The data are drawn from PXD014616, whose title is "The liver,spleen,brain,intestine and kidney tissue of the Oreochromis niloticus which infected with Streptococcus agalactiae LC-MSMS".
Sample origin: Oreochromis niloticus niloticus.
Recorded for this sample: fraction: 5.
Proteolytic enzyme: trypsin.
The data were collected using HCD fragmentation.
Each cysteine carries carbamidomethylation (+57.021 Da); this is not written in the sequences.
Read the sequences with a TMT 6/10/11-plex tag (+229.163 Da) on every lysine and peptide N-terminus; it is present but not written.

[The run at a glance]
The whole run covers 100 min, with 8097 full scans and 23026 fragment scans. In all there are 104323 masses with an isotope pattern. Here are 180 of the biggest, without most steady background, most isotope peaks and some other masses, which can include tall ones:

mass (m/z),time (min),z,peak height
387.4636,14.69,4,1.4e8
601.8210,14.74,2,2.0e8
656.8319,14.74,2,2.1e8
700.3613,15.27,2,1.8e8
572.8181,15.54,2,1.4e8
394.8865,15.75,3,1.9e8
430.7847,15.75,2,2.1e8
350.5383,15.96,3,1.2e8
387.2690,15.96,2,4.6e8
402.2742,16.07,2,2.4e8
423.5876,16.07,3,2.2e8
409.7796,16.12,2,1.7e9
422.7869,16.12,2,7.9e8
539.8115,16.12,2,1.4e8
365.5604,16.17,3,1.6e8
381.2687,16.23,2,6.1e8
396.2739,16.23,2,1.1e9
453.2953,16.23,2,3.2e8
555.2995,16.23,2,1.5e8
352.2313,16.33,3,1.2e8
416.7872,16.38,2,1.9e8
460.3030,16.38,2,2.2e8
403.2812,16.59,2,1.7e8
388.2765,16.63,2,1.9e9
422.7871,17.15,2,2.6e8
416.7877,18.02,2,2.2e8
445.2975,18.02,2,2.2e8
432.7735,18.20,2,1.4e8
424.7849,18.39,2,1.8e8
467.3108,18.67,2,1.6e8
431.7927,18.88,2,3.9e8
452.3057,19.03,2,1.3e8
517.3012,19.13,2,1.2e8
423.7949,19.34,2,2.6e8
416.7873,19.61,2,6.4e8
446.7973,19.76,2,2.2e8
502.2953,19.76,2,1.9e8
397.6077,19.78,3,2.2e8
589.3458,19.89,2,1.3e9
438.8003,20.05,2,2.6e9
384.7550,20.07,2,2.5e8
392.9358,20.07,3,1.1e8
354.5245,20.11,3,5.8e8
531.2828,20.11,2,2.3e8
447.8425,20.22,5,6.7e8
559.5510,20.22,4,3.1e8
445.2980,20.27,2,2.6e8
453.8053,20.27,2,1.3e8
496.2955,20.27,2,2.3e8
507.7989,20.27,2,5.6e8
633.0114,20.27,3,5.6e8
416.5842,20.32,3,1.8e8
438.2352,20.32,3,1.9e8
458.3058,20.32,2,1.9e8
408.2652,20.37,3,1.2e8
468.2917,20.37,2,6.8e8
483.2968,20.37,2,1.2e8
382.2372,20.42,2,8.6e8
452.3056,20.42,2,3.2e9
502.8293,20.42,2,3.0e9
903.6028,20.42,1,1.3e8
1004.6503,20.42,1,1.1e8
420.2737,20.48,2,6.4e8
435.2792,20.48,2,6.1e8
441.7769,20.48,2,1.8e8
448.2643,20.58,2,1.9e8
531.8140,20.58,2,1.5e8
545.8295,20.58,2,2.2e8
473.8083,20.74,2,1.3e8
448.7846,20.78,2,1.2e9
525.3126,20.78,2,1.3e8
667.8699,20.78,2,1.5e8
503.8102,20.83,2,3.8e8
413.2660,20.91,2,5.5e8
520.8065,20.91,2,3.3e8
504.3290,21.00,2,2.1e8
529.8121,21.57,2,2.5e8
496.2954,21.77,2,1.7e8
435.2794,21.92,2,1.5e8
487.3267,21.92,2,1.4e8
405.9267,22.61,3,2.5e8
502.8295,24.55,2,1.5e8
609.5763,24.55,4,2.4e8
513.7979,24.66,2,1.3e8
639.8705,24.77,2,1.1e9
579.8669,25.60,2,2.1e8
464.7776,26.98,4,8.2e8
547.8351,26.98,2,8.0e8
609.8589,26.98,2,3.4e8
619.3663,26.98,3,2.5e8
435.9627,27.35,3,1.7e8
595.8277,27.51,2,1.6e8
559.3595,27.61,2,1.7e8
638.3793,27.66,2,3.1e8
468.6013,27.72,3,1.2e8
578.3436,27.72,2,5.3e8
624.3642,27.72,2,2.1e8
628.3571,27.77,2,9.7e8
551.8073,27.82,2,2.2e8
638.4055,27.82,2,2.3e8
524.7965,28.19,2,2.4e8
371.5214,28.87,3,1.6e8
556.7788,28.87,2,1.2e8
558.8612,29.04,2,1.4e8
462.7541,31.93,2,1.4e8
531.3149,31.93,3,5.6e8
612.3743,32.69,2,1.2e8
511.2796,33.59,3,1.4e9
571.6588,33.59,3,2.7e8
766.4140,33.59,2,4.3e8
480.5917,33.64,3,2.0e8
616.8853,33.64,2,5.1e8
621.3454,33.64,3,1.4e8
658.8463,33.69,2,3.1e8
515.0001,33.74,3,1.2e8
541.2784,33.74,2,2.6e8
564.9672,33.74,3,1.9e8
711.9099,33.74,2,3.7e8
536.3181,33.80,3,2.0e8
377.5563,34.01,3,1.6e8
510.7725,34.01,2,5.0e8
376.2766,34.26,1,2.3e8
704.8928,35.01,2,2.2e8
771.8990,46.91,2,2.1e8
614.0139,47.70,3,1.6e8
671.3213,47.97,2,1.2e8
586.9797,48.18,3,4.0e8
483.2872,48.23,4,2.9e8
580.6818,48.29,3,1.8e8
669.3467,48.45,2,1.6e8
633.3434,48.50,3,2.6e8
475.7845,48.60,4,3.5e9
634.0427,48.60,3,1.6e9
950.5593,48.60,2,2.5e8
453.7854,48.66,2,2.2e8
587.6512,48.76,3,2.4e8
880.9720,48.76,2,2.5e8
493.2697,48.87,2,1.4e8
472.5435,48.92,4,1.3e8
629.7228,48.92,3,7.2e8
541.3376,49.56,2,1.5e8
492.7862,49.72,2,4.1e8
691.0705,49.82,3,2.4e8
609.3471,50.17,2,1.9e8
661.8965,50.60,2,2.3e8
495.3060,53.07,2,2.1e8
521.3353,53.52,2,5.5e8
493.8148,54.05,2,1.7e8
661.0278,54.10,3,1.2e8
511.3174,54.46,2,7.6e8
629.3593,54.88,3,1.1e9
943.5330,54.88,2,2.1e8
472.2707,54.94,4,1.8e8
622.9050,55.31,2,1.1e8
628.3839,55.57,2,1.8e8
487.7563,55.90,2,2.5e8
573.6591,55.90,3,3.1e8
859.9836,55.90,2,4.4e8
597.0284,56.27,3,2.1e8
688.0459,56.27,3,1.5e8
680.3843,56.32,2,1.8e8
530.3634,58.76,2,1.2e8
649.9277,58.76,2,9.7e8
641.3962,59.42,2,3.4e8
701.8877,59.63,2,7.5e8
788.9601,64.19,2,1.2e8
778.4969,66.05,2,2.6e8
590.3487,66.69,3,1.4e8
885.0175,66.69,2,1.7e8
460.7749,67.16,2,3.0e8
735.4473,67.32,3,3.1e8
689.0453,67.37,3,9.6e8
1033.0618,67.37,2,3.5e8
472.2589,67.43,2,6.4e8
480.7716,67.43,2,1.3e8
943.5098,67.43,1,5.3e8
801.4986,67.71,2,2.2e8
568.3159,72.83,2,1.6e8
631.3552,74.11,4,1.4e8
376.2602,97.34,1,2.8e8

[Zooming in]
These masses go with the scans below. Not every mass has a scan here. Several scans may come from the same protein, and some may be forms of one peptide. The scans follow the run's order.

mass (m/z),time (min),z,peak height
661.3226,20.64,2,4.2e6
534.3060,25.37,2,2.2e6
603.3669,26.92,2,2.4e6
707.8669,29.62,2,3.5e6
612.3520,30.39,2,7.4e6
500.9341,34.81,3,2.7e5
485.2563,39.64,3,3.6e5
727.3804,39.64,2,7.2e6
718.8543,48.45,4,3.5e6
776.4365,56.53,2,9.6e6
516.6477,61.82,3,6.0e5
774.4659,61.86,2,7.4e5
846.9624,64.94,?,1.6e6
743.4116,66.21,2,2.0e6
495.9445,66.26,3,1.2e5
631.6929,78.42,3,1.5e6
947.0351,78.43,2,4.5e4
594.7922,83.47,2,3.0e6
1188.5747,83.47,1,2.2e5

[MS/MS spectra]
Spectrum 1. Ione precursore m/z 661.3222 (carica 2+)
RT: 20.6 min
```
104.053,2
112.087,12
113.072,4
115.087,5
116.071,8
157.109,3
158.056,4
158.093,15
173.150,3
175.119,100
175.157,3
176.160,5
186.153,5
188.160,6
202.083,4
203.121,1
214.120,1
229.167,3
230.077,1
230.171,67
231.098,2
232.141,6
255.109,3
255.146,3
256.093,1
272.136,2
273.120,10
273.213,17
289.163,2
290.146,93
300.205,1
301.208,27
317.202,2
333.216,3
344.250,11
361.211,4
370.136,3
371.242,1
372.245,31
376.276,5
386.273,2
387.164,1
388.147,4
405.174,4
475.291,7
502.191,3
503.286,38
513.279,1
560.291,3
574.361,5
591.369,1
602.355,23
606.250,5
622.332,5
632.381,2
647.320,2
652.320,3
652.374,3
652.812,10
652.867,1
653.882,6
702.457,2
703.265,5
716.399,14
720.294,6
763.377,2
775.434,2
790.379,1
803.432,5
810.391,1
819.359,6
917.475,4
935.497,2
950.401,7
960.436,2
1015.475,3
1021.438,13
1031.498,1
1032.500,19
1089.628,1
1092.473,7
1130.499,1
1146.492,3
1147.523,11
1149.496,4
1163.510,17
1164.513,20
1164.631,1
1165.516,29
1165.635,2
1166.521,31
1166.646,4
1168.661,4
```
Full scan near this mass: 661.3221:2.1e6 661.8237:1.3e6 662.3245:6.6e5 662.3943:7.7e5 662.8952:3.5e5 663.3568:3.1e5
Ion assignments: 104.053 -> imm M, 112.087 -> imm R-17, 157.109 -> y1-18, 158.093 -> y1-17, 175.119 -> y1, 202.083 -> internal NS, 214.120 -> internal VN, 230.077 -> internal ND, 230.171 -> cleaved tag, 272.136 -> y2-18, 273.120 -> y2-17, 273.213 -> a1, 290.146 -> y2, 301.208 -> b1, 344.250 -> a2, 372.245 -> b2, 387.164 -> y3-18, 388.147 -> y3-17, 405.174 -> y3, 475.291 -> a3, 502.191 -> y4-17, 503.286 -> b3, 574.361 -> a4, 602.355 -> b4, 606.250 -> y5, 652.320 -> p-18^2, 652.812 -> p-17^2, 703.265 -> y6-17, 716.399 -> b5, 720.294 -> y6, 775.434 -> a6, 803.432 -> b6, 819.359 -> y7, 917.475 -> b7, 950.401 -> y8, 1015.475 -> b8-17, 1021.438 -> y9, 1032.500 -> b8, 1130.499 -> b9-17, 1147.523 -> b9
Rank 1: AAMVNSNDDR
Conf.: 99%
Source protein: protein-glutamine gamma-glutamyltransferase (LOC100534558, A0A669DW50)

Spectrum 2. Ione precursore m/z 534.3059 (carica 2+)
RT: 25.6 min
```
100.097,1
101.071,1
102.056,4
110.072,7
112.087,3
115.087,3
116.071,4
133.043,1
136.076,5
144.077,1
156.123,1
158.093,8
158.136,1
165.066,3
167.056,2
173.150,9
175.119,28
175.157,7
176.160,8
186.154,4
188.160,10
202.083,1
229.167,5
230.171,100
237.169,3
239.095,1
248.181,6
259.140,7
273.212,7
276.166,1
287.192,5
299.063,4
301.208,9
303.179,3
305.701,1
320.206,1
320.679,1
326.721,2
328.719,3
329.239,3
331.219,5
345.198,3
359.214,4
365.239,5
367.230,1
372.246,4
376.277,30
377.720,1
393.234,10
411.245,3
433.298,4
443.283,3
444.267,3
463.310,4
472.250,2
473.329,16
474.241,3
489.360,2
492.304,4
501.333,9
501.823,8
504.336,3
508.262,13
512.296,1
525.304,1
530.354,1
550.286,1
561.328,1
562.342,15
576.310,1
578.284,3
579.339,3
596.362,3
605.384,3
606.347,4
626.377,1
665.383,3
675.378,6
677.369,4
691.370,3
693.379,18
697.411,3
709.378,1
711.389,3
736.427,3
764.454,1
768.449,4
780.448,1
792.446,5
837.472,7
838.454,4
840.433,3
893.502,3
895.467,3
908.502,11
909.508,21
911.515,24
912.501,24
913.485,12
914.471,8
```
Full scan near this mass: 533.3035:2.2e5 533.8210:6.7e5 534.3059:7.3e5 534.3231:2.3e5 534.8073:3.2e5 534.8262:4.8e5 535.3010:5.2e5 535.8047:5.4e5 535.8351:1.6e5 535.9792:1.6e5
Ion assignments: 112.087 -> imm R-17, 136.076 -> imm Y, 158.093 -> y1-17, 175.119 -> y1, 230.171 -> cleaved tag, 259.140 -> y2-17, 276.166 -> y2, 365.239 -> a1, 393.234 -> b1, 472.250 -> y4-17, 492.304 -> b2, 525.304 -> p-18^2, 561.328 -> b3-18, 576.310 -> y5, 579.339 -> b3, 665.383 -> a4, 675.378 -> y6, 693.379 -> b4, 764.454 -> a5, 792.446 -> b5, 893.502 -> b6
Rank 1: YVSNVTR
Conf.: 98%
Source protein: DNA (cytosine-5)-methyltransferase (DNMT1, A0A669BFP4)

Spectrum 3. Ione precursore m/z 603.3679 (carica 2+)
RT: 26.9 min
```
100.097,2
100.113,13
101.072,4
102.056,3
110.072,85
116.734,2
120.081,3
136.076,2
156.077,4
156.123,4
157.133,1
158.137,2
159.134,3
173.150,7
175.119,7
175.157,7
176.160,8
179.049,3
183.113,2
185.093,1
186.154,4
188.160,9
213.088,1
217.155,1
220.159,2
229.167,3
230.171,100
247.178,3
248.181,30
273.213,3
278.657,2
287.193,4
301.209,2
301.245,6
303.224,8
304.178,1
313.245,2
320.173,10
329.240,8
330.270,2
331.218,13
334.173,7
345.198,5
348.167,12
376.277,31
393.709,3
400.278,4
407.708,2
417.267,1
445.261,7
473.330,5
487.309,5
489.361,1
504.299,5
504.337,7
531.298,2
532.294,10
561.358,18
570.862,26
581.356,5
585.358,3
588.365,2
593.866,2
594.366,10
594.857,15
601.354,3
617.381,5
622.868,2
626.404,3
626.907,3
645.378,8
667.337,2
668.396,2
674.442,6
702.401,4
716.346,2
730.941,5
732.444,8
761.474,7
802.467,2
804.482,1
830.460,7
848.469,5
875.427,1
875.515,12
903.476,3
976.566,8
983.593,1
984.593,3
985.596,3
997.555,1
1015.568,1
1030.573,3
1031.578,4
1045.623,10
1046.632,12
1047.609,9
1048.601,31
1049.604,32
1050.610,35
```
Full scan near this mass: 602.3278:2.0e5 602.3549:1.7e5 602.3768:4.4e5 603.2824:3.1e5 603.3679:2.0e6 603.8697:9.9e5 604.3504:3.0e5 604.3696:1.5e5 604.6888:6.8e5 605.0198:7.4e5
Ion assignments: 101.072 -> imm Q, 230.171 -> cleaved tag, 303.224 -> a1, 331.218 -> b1, 376.277 -> y1, 417.267 -> a2, 445.261 -> b2, 487.309 -> y2-17, 504.299 -> a3, 504.337 -> y2, 532.294 -> b3, 561.358 -> y3, 594.366 -> p-18^2, 594.857 -> p-17^2, 617.381 -> a4, 645.378 -> b4, 674.442 -> y4, 702.401 -> b5, 761.474 -> y5, 802.467 -> a6, 830.460 -> b6, 875.515 -> y6
Rank 1: TNSLGQK
Conf.: 99%
Source protein: DNA (cytosine-5)-methyltransferase (DNMT1, A0A669BFP4)

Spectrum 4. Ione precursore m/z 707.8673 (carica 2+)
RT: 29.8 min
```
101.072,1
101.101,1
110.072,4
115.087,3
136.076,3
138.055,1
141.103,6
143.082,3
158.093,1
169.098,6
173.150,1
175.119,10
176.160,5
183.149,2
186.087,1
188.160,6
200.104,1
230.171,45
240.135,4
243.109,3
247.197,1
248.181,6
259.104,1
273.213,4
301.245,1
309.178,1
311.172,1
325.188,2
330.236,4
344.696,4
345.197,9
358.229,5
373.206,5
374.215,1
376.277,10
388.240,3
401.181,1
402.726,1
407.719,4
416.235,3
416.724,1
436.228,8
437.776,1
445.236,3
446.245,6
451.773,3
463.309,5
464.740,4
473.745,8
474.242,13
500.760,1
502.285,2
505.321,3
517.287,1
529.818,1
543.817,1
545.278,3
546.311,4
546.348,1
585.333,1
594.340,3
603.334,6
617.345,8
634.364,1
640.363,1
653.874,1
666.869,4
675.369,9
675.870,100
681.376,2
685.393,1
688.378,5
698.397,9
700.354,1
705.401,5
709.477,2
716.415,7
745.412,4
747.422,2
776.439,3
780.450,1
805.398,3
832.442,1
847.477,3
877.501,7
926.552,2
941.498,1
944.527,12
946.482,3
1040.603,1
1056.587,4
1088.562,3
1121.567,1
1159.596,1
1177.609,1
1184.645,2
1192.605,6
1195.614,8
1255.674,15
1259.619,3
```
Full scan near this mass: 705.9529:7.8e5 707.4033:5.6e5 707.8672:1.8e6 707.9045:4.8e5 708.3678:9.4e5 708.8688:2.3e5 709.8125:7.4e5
Ion assignments: 136.076 -> imm Y, 230.171 -> cleaved tag, 345.197 -> b1, 376.277 -> y1, 446.245 -> a2, 463.309 -> y2, 474.242 -> b2, 546.348 -> y3-64, 675.870 -> p-64^2, 681.376 -> y4, 780.450 -> y5-64, 805.398 -> b5, 877.501 -> y6-64, 941.498 -> y6
Rank 1: DEPYAM[Oxidation]SK
Conf.: 75%
Source protein: Glutamate receptor (PLCH2, I3KNB1), if the peptide is right

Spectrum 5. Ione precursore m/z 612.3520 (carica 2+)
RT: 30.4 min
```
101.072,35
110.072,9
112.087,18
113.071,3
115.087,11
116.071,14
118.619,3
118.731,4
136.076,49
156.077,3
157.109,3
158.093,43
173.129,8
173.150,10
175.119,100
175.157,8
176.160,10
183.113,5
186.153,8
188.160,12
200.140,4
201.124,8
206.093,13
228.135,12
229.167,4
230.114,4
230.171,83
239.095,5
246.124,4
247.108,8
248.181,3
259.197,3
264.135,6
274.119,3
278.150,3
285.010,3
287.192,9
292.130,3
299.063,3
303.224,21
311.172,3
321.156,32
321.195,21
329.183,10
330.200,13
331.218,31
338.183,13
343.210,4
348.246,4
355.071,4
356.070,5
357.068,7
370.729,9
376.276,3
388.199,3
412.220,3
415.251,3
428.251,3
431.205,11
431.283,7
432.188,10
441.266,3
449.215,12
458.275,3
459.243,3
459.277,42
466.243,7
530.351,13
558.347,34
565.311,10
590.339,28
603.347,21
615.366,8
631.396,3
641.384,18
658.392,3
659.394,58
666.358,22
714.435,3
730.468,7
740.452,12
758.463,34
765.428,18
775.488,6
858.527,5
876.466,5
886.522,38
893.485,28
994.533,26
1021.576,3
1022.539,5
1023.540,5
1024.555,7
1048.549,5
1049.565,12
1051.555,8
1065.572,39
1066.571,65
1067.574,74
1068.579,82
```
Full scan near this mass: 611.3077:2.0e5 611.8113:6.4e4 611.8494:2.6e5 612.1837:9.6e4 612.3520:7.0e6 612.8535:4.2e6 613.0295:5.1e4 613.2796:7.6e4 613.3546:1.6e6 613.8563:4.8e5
Ion assignments: 101.072 -> imm Q, 112.087 -> imm R-17, 136.076 -> imm Y, 157.109 -> y1-18, 158.093 -> y1-17, 173.129 -> internal VT-28, 175.119 -> y1, 183.113 -> internal VT-18, 200.140 -> internal QV-28, 201.124 -> internal VT, 228.135 -> internal QV, 230.171 -> cleaved tag, 264.135 -> internal QY-28, 292.130 -> internal QY, 303.224 -> a1, 311.172 -> internal QVT-18, 321.156 -> y2-17, 329.183 -> internal QVT, 331.218 -> b1, 338.183 -> y2, 428.251 -> internal QVTV, 431.283 -> a2, 441.266 -> b2-18, 449.215 -> y3-17, 459.277 -> b2, 466.243 -> y3, 530.351 -> a3, 558.347 -> b3, 565.311 -> y4, 603.347 -> p-18^2, 631.396 -> a4, 641.384 -> b4-18, 659.394 -> b4, 666.358 -> y5, 730.468 -> a5, 740.452 -> b5-18, 758.463 -> b5, 765.428 -> y6, 858.527 -> a6, 876.466 -> y7-17, 886.522 -> b6, 893.485 -> y7
Rank 1: TQVTVQYR
Conf.: 99%
Source protein: S-adenosylmethionine synthase (MAT2A, I3K6L3)

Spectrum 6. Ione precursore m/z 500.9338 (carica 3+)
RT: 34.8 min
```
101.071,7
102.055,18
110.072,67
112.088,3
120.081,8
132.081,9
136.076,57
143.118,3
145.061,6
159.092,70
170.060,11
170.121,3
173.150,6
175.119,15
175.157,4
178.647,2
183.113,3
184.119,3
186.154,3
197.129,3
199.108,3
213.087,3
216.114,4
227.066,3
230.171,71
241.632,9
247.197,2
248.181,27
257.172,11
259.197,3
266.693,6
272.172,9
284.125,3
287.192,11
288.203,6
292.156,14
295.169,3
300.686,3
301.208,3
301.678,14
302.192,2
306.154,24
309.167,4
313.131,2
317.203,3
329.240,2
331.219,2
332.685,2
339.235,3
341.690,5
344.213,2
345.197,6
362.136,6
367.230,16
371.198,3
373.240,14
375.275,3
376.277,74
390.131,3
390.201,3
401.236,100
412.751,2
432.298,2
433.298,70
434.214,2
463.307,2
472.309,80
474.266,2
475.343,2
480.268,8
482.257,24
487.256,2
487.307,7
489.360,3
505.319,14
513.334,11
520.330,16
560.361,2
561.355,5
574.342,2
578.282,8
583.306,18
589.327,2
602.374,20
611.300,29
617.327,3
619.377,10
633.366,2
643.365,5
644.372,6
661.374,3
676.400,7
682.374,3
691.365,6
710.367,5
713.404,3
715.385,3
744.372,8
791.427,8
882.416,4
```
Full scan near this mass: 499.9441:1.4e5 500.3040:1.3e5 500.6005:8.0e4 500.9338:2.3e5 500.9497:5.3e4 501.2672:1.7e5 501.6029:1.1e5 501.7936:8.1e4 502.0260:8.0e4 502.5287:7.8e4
Ion assignments: 102.055 -> imm E, 110.072 -> imm H, 159.092 -> imm W, 184.119 -> b1^2, 230.171 -> cleaved tag, 241.632 -> b2^2, 301.678 -> y3-17^2, 306.154 -> b3^2, 339.235 -> a1, 367.230 -> b1, 376.277 -> y1, 433.298 -> y2, 482.257 -> b2, 583.306 -> a3, 611.300 -> b3, 619.377 -> y3, 676.400 -> y4, 682.374 -> a4, 710.367 -> b4, 791.427 -> y5, 882.416 -> b6
Rank 1: HDEVDGWGK
Conf.: 99%
Source protein: Uncharacterized protein (A0A669CA38)

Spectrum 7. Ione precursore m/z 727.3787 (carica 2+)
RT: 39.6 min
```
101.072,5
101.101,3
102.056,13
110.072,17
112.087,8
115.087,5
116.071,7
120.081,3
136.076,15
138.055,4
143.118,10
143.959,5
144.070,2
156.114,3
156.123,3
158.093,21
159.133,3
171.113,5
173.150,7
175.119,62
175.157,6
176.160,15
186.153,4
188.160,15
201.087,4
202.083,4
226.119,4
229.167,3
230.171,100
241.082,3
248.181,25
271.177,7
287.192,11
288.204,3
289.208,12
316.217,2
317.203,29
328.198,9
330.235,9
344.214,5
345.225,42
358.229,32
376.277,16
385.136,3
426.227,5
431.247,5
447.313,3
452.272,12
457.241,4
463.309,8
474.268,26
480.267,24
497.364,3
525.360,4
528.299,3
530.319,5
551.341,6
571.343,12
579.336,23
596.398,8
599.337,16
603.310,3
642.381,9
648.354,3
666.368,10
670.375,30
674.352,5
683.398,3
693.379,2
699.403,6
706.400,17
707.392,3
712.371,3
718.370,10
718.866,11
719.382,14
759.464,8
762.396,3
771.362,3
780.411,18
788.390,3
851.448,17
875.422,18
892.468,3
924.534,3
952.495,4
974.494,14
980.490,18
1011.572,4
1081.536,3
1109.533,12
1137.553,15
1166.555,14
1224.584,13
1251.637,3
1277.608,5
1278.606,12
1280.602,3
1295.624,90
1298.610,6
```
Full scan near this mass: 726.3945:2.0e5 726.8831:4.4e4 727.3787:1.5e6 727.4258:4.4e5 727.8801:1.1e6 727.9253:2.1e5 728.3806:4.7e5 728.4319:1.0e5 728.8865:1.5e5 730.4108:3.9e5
Ion assignments: 102.056 -> imm E, 112.087 -> imm R-17, 136.076 -> imm Y, 143.118 -> internal GI-28, 158.093 -> y1-17, 171.113 -> internal GI, 175.119 -> y1, 201.087 -> internal AE, 202.083 -> internal SN, 230.171 -> cleaved tag, 271.177 -> y2-17, 288.204 -> y2, 289.208 -> a1, 317.203 -> b1, 328.198 -> y3-17, 345.225 -> y3, 452.272 -> a2, 457.241 -> y4-17, 474.268 -> y4, 480.267 -> b2, 551.341 -> a3, 579.336 -> b3, 603.310 -> y5, 648.354 -> b4-18, 666.368 -> b4, 674.352 -> y6, 718.370 -> p-18^2, 718.866 -> p-17^2, 762.396 -> b5-18, 771.362 -> y7-17, 780.411 -> b5, 788.390 -> y7, 851.448 -> b6, 875.422 -> y8, 952.495 -> a7, 974.494 -> y9, 980.490 -> b7, 1081.536 -> a8, 1109.533 -> b8, 1137.553 -> y10, 1166.555 -> b9
Rank 1: SYVSNAEEGIR
Conf.: 99%
Source protein: Glutamate receptor (PLCH2, I3KNB1)

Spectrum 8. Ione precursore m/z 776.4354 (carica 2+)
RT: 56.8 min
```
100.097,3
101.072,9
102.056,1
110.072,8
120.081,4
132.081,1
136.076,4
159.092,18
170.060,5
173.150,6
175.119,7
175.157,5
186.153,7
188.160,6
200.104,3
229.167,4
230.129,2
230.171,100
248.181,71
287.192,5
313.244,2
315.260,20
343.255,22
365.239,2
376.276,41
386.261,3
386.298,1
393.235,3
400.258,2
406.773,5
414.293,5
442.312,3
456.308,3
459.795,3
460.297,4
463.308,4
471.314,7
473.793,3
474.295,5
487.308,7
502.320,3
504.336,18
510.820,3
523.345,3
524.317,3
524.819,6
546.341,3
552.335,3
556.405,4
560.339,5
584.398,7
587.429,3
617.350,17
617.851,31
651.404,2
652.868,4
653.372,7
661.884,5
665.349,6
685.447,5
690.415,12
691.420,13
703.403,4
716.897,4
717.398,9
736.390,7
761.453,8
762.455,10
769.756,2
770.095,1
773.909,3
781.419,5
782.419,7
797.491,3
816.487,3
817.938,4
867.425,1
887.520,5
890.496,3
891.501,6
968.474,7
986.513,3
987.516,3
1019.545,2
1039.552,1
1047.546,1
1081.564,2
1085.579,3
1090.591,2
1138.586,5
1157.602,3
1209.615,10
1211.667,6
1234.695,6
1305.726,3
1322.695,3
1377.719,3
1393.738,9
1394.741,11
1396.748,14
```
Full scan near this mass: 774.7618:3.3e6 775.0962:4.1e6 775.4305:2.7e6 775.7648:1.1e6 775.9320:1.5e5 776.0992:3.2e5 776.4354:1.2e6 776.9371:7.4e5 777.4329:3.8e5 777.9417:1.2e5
Ion assignments: none made
Rank 1: unknown

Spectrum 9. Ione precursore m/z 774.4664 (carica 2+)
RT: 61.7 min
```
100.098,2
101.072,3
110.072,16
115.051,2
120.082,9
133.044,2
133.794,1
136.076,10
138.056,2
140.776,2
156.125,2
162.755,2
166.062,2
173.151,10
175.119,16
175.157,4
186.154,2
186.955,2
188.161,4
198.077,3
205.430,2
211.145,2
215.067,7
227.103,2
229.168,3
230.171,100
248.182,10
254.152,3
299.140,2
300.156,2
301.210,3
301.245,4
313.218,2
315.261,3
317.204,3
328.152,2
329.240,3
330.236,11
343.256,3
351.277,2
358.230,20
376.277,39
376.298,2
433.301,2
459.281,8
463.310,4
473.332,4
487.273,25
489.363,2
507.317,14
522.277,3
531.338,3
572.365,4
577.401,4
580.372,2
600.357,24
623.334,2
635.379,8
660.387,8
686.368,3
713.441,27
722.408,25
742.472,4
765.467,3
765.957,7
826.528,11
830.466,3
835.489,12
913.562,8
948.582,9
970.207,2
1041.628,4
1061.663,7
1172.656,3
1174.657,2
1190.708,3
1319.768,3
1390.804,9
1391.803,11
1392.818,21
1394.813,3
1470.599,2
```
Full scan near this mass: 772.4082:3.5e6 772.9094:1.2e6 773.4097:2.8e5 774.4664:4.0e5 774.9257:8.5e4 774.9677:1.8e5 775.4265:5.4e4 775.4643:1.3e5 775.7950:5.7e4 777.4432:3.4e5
Ion assignments: 101.072 -> imm Q, 230.171 -> cleaved tag, 330.236 -> a1, 358.230 -> b1, 376.277 -> y1, 459.281 -> a2, 487.273 -> b2, 507.317 -> y2, 531.338 -> y7^2, 572.365 -> a3, 600.357 -> b3, 635.379 -> y3, 713.441 -> b4, 722.408 -> y4, 765.467 -> p-18^2, 765.957 -> p-17^2, 826.528 -> b5, 835.489 -> y5, 913.562 -> b6, 948.582 -> y6, 1041.628 -> b7, 1061.663 -> y7, 1172.656 -> b8, 1190.708 -> y8
Rank 1: QELLLSQMK
Conf.: 99%
Source protein: SUN domain-containing protein 1 (LOC102076003, A0A669B0V5)

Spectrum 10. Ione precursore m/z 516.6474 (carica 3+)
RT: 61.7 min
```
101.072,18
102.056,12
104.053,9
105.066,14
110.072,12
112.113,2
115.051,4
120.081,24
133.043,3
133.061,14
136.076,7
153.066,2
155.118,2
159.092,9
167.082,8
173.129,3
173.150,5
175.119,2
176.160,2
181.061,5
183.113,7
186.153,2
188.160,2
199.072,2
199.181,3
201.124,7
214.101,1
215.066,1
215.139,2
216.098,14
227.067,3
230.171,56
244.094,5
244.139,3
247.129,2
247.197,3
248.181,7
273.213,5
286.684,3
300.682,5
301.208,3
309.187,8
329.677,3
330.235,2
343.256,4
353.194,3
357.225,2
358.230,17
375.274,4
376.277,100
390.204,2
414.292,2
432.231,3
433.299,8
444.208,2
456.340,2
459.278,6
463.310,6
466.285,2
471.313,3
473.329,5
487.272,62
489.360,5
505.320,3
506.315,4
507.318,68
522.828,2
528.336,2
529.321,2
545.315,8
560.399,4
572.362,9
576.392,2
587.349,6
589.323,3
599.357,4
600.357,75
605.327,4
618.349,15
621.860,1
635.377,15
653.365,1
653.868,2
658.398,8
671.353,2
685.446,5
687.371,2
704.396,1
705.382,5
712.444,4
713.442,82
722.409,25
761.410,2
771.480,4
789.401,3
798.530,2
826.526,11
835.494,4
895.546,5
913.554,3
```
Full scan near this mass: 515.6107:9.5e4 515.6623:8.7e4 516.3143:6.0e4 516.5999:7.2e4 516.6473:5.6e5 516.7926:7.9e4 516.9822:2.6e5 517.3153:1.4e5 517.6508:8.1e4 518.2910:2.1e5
The same neutral mass as scan 9, at another charge and at about the same time. Shared peaks include that scan's b4, b5, b6, y1, y2, y3, y4 and y5.
Ion assignments: 101.072 -> imm Q, 102.056 -> imm E, 104.053 -> imm M, 173.129 -> internal LS-28, 183.113 -> internal LS-18, 201.124 -> internal LS, 216.098 -> internal SQ, 230.171 -> cleaved tag, 330.235 -> a1, 353.194 -> y4-17^2, 358.230 -> b1, 376.277 -> y1, 459.278 -> a2, 487.272 -> b2, 507.318 -> y2, 572.362 -> a3, 587.349 -> y8-17^2, 600.357 -> b3, 618.349 -> y3-17, 635.377 -> y3, 685.446 -> a4, 704.396 -> y4-18, 705.382 -> y4-17, 713.442 -> b4, 722.409 -> y4, 798.530 -> a5, 826.526 -> b5, 835.494 -> y5, 895.546 -> b6-18, 913.554 -> b6
Rank 1: QELLLSQMK
Conf.: 99%
Source protein: SUN domain-containing protein 1 (LOC102076003, A0A669B0V5)

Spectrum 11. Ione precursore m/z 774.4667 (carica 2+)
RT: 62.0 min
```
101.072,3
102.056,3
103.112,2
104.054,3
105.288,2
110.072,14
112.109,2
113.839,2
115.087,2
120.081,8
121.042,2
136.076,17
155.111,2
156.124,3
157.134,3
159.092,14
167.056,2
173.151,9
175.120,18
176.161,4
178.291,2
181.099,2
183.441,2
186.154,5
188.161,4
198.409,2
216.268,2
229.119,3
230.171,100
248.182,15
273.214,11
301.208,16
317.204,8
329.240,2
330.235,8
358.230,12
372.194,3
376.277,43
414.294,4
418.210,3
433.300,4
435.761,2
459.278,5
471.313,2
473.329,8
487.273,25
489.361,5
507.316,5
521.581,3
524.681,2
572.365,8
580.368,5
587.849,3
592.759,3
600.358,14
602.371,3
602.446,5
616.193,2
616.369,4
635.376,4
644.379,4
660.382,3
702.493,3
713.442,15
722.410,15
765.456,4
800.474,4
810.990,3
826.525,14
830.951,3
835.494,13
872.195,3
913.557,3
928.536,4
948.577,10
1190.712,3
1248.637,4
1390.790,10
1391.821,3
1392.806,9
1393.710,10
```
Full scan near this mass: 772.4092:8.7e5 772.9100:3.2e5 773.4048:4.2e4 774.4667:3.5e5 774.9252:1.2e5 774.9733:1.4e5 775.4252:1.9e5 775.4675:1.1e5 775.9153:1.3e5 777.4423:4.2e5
Same precursor as scan 9 and at about the same time. The peaks in common include that scan's b6, y1, y2, y3, y4, y5, y6 and y8.
Ion assignments: 101.072 -> imm Q, 102.056 -> imm E, 104.054 -> imm M, 230.171 -> cleaved tag, 330.235 -> a1, 358.230 -> b1, 376.277 -> y1, 459.278 -> a2, 487.273 -> b2, 507.316 -> y2, 572.365 -> a3, 600.358 -> b3, 635.376 -> y3, 713.442 -> b4, 722.410 -> y4, 765.456 -> p-18^2, 826.525 -> b5, 835.494 -> y5, 913.557 -> b6, 948.577 -> y6, 1190.712 -> y8
Rank 1: QELLLSQMK
Conf.: 99%
Source protein: SUN domain-containing protein 1 (LOC102076003, A0A669B0V5)

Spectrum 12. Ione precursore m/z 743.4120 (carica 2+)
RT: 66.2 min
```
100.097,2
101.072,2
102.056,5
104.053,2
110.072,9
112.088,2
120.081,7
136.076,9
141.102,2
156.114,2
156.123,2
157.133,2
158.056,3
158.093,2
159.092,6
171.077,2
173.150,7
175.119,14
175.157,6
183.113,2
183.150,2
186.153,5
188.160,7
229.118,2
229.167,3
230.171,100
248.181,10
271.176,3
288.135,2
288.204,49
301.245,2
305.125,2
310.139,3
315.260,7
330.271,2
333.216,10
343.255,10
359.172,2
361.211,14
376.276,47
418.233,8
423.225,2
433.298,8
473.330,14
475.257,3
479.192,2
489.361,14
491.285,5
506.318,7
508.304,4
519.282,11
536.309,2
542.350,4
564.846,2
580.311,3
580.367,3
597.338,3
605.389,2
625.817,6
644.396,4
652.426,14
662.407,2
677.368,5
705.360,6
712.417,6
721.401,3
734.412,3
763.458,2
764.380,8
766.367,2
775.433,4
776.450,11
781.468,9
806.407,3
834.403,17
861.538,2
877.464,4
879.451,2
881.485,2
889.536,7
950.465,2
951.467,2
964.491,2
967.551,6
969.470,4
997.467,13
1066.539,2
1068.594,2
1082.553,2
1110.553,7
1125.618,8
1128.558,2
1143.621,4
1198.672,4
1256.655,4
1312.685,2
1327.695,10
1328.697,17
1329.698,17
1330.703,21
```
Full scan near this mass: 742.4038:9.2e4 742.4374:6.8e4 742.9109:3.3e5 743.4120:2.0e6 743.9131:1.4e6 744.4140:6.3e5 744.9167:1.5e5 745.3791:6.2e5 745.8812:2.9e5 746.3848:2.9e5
Ion assignments: 102.056 -> imm E, 104.053 -> imm M, 136.076 -> imm Y, 159.092 -> imm W, 230.171 -> cleaved tag, 333.216 -> a1, 361.211 -> b1, 376.276 -> y1, 418.233 -> b2, 479.192 -> internal WEY, 489.361 -> y2, 491.285 -> a3, 519.282 -> b3, 652.426 -> y3, 677.368 -> a4, 705.360 -> b4, 734.412 -> p-18^2, 763.458 -> y4-18, 781.468 -> y4, 806.407 -> a5, 834.403 -> b5, 967.551 -> y5, 969.470 -> a6, 997.467 -> b6, 1068.594 -> y6, 1082.553 -> a7, 1110.553 -> b7, 1125.618 -> y7
Rank 1: MGTWEYIK
Conf.: 99%
Source protein: protein-glutamine gamma-glutamyltransferase (LOC100534558, A0A669DW50)

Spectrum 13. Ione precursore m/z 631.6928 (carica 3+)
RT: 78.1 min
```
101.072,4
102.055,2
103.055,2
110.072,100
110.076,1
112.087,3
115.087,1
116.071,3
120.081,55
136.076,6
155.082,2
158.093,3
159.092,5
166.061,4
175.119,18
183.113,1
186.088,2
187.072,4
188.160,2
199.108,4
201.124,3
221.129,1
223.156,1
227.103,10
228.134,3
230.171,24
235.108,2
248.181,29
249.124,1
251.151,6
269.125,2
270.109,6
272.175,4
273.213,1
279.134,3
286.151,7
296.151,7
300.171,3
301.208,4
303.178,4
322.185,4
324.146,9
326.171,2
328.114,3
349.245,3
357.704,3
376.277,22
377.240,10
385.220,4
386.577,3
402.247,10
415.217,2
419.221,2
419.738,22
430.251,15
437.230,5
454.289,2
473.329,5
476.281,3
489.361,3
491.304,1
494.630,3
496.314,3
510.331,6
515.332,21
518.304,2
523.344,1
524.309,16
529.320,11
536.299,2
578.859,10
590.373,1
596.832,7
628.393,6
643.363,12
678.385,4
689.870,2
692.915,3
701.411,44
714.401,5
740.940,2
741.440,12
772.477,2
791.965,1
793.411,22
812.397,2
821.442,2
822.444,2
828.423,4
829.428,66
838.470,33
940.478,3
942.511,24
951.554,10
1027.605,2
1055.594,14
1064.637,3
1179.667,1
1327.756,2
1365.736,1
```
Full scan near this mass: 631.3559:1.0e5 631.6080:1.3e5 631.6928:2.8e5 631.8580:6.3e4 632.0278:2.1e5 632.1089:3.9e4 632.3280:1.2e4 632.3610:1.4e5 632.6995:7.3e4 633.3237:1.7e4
Ion assignments: 101.072 -> imm Q, 102.055 -> imm E, 110.072 -> imm H, 112.087 -> imm R-17, 158.093 -> y1-17, 159.092 -> imm W, 175.119 -> y1, 186.088 -> internal NA, 187.072 -> internal AD, 223.156 -> internal IH-28, 228.134 -> internal VQ, 230.171 -> cleaved tag, 251.151 -> internal IH, 272.175 -> internal WI-28, 273.213 -> a1, 286.151 -> y2-17, 296.151 -> internal HW-28, 300.171 -> internal WI, 301.208 -> b1, 303.178 -> y2, 324.146 -> internal HW, 385.220 -> y3-17, 402.247 -> y3, 419.738 -> y6^2, 430.251 -> b2, 437.230 -> internal IHW, 476.281 -> y7^2, 515.332 -> y4, 524.309 -> y8-17^2, 529.320 -> b3, 536.299 -> internal HWIV, 596.832 -> b9^2, 643.363 -> b4, 689.870 -> b10^2, 701.411 -> y5, 714.401 -> b5, 812.397 -> b6-17, 821.442 -> y6-17, 822.444 -> y6-17 isotope, 829.428 -> b6, 838.470 -> y6, 942.511 -> b7, 951.554 -> y7, 1027.605 -> a8, 1055.594 -> b8, 1064.637 -> y8, 1179.667 -> y9
Rank 1: AEVNADIIHWIVQR
Conf.: 99%
Source protein: protein-glutamine gamma-glutamyltransferase (LOC100534558, A0A669DW50)

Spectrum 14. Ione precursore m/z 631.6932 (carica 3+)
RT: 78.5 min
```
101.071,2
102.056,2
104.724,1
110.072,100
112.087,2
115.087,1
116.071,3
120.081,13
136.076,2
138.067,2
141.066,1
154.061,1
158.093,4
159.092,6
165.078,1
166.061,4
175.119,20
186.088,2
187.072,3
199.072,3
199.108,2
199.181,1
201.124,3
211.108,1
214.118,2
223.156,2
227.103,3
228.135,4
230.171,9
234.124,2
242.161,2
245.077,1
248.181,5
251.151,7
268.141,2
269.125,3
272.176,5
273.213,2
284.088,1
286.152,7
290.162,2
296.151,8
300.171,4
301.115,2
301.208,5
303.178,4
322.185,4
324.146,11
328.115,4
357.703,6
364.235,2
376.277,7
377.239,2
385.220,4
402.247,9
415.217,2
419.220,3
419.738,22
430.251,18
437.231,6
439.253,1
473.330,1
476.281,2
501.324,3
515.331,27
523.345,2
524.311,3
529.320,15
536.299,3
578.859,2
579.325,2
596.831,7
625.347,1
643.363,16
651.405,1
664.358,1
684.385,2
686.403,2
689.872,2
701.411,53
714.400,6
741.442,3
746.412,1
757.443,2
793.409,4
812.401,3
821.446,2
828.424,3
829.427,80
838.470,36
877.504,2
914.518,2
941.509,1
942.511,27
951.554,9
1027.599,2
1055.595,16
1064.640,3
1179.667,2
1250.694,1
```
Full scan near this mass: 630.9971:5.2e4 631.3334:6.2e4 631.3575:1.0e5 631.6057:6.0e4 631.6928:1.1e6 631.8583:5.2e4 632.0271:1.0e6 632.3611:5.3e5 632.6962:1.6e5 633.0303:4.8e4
The same precursor as scan 13 and at about the same time. Shared peaks include scan 13's y4, y5, y6, y6^2, y7, y7^2, y8 and y9.
Ion assignments: 101.071 -> imm Q, 102.056 -> imm E, 110.072 -> imm H, 112.087 -> imm R-17, 158.093 -> y1-17, 159.092 -> imm W, 175.119 -> y1, 186.088 -> internal NA, 187.072 -> internal AD, 214.118 -> internal VN, 223.156 -> internal IH-28, 228.135 -> internal VQ, 230.171 -> cleaved tag, 251.151 -> internal IH, 272.176 -> internal WI-28, 273.213 -> a1, 286.152 -> y2-17, 296.151 -> internal HW-28, 300.171 -> internal WI, 301.115 -> internal NAD, 301.208 -> b1, 303.178 -> y2, 324.146 -> internal HW, 364.235 -> internal IIH, 385.220 -> y3-17, 402.247 -> y3, 419.738 -> y6^2, 430.251 -> b2, 437.231 -> internal IHW, 476.281 -> y7^2, 501.324 -> a3, 515.331 -> y4, 524.311 -> y8-17^2, 529.320 -> b3, 536.299 -> internal HWIV, 596.831 -> b9^2, 625.347 -> b4-18, 643.363 -> b4, 684.385 -> y5-17, 686.403 -> a5, 689.872 -> b10^2, 701.411 -> y5, 714.400 -> b5, 746.412 -> b11^2, 812.401 -> b6-17, 821.446 -> y6-17, 829.427 -> b6, 838.470 -> y6, 914.518 -> a7, 942.511 -> b7, 951.554 -> y7, 1027.599 -> a8, 1055.595 -> b8, 1064.640 -> y8, 1179.667 -> y9, 1250.694 -> y10
Rank 1: AEVNADIIHWIVQR
Conf.: 99%
Source protein: protein-glutamine gamma-glutamyltransferase (LOC100534558, A0A669DW50)

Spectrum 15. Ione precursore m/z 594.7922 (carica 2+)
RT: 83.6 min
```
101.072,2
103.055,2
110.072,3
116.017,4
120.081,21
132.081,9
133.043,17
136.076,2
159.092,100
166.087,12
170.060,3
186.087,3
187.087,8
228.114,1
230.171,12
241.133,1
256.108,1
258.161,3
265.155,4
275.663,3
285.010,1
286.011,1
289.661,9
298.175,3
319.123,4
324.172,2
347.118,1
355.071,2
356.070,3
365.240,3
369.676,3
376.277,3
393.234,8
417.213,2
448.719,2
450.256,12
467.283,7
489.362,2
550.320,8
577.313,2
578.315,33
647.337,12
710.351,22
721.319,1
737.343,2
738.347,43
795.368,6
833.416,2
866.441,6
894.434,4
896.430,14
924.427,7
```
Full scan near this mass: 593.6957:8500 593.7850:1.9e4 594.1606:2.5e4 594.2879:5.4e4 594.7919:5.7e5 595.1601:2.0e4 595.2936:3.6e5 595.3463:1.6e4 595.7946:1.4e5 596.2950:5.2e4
Ion assignments: 101.072 -> imm Q, 120.081 -> imm F, 133.043 -> imm C(cam), 136.076 -> imm Y, 159.092 -> imm W, 166.087 -> y1, 186.087 -> internal GQ, 230.171 -> cleaved tag, 265.155 -> y2, 319.123 -> internal CW-28, 347.118 -> internal CW, 365.240 -> a1, 393.234 -> b1, 450.256 -> b2, 550.320 -> a3, 578.315 -> b3, 710.351 -> a4, 721.319 -> b4-17, 738.347 -> b4, 896.430 -> a5, 924.427 -> b5
Rank 1: YGQCWVF
Conf.: 99%
Source protein: protein-glutamine gamma-glutamyltransferase (LOC100534558, A0A669DW50)

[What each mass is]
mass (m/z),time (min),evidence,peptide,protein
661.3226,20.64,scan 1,AAMVNSNDDR,protein-glutamine gamma-glutamyltransferase (A0A669DW50)
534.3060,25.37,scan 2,YVSNVTR,DNMT1
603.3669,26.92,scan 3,TNSLGQK,DNMT1
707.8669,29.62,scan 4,DEPYAM[Oxidation]SK (uncertain),"PLCH2, if the peptide is right"
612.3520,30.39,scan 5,TQVTVQYR,MAT2A
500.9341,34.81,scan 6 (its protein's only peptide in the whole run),HDEVDGWGK,Uncharacterized protein (A0A669CA38) (rests on one peptide)
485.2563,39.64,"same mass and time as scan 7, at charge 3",SYVSNAEEGIR,PLCH2
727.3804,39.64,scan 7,SYVSNAEEGIR,PLCH2
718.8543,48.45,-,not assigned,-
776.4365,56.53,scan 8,not assigned,-
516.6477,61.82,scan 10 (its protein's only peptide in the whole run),QELLLSQMK,SUN domain-containing protein 1 (A0A669B0V5) (rests on one peptide)
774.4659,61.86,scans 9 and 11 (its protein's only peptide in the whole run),QELLLSQMK,SUN domain-containing protein 1 (A0A669B0V5) (rests on one peptide)
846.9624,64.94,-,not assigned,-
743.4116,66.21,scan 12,MGTWEYIK,protein-glutamine gamma-glutamyltransferase (A0A669DW50)
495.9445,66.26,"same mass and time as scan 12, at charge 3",MGTWEYIK,protein-glutamine gamma-glutamyltransferase (A0A669DW50)
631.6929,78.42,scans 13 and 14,AEVNADIIHWIVQR,protein-glutamine gamma-glutamyltransferase (A0A669DW50)
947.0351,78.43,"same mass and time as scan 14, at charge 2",AEVNADIIHWIVQR,protein-glutamine gamma-glutamyltransferase (A0A669DW50)
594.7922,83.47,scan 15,YGQCWVF,protein-glutamine gamma-glutamyltransferase (A0A669DW50)
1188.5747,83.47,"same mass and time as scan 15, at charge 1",YGQCWVF,protein-glutamine gamma-glutamyltransferase (A0A669DW50)

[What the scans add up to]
- Scans 1, 12, 13, 14 and 15: 4 peptides of protein-glutamine gamma-glutamyltransferase (LOC100534558, A0A669DW50). These scans cover residues 182-189, 238-247, 287-293 and 410-423 of its 746 residues.
- Scans 2 and 3: 2 peptides of DNA (cytosine-5)-methyltransferase (DNMT1, A0A669BFP4). These scans cover residues 1097-1103 and 1243-1249 of its 1510 residues.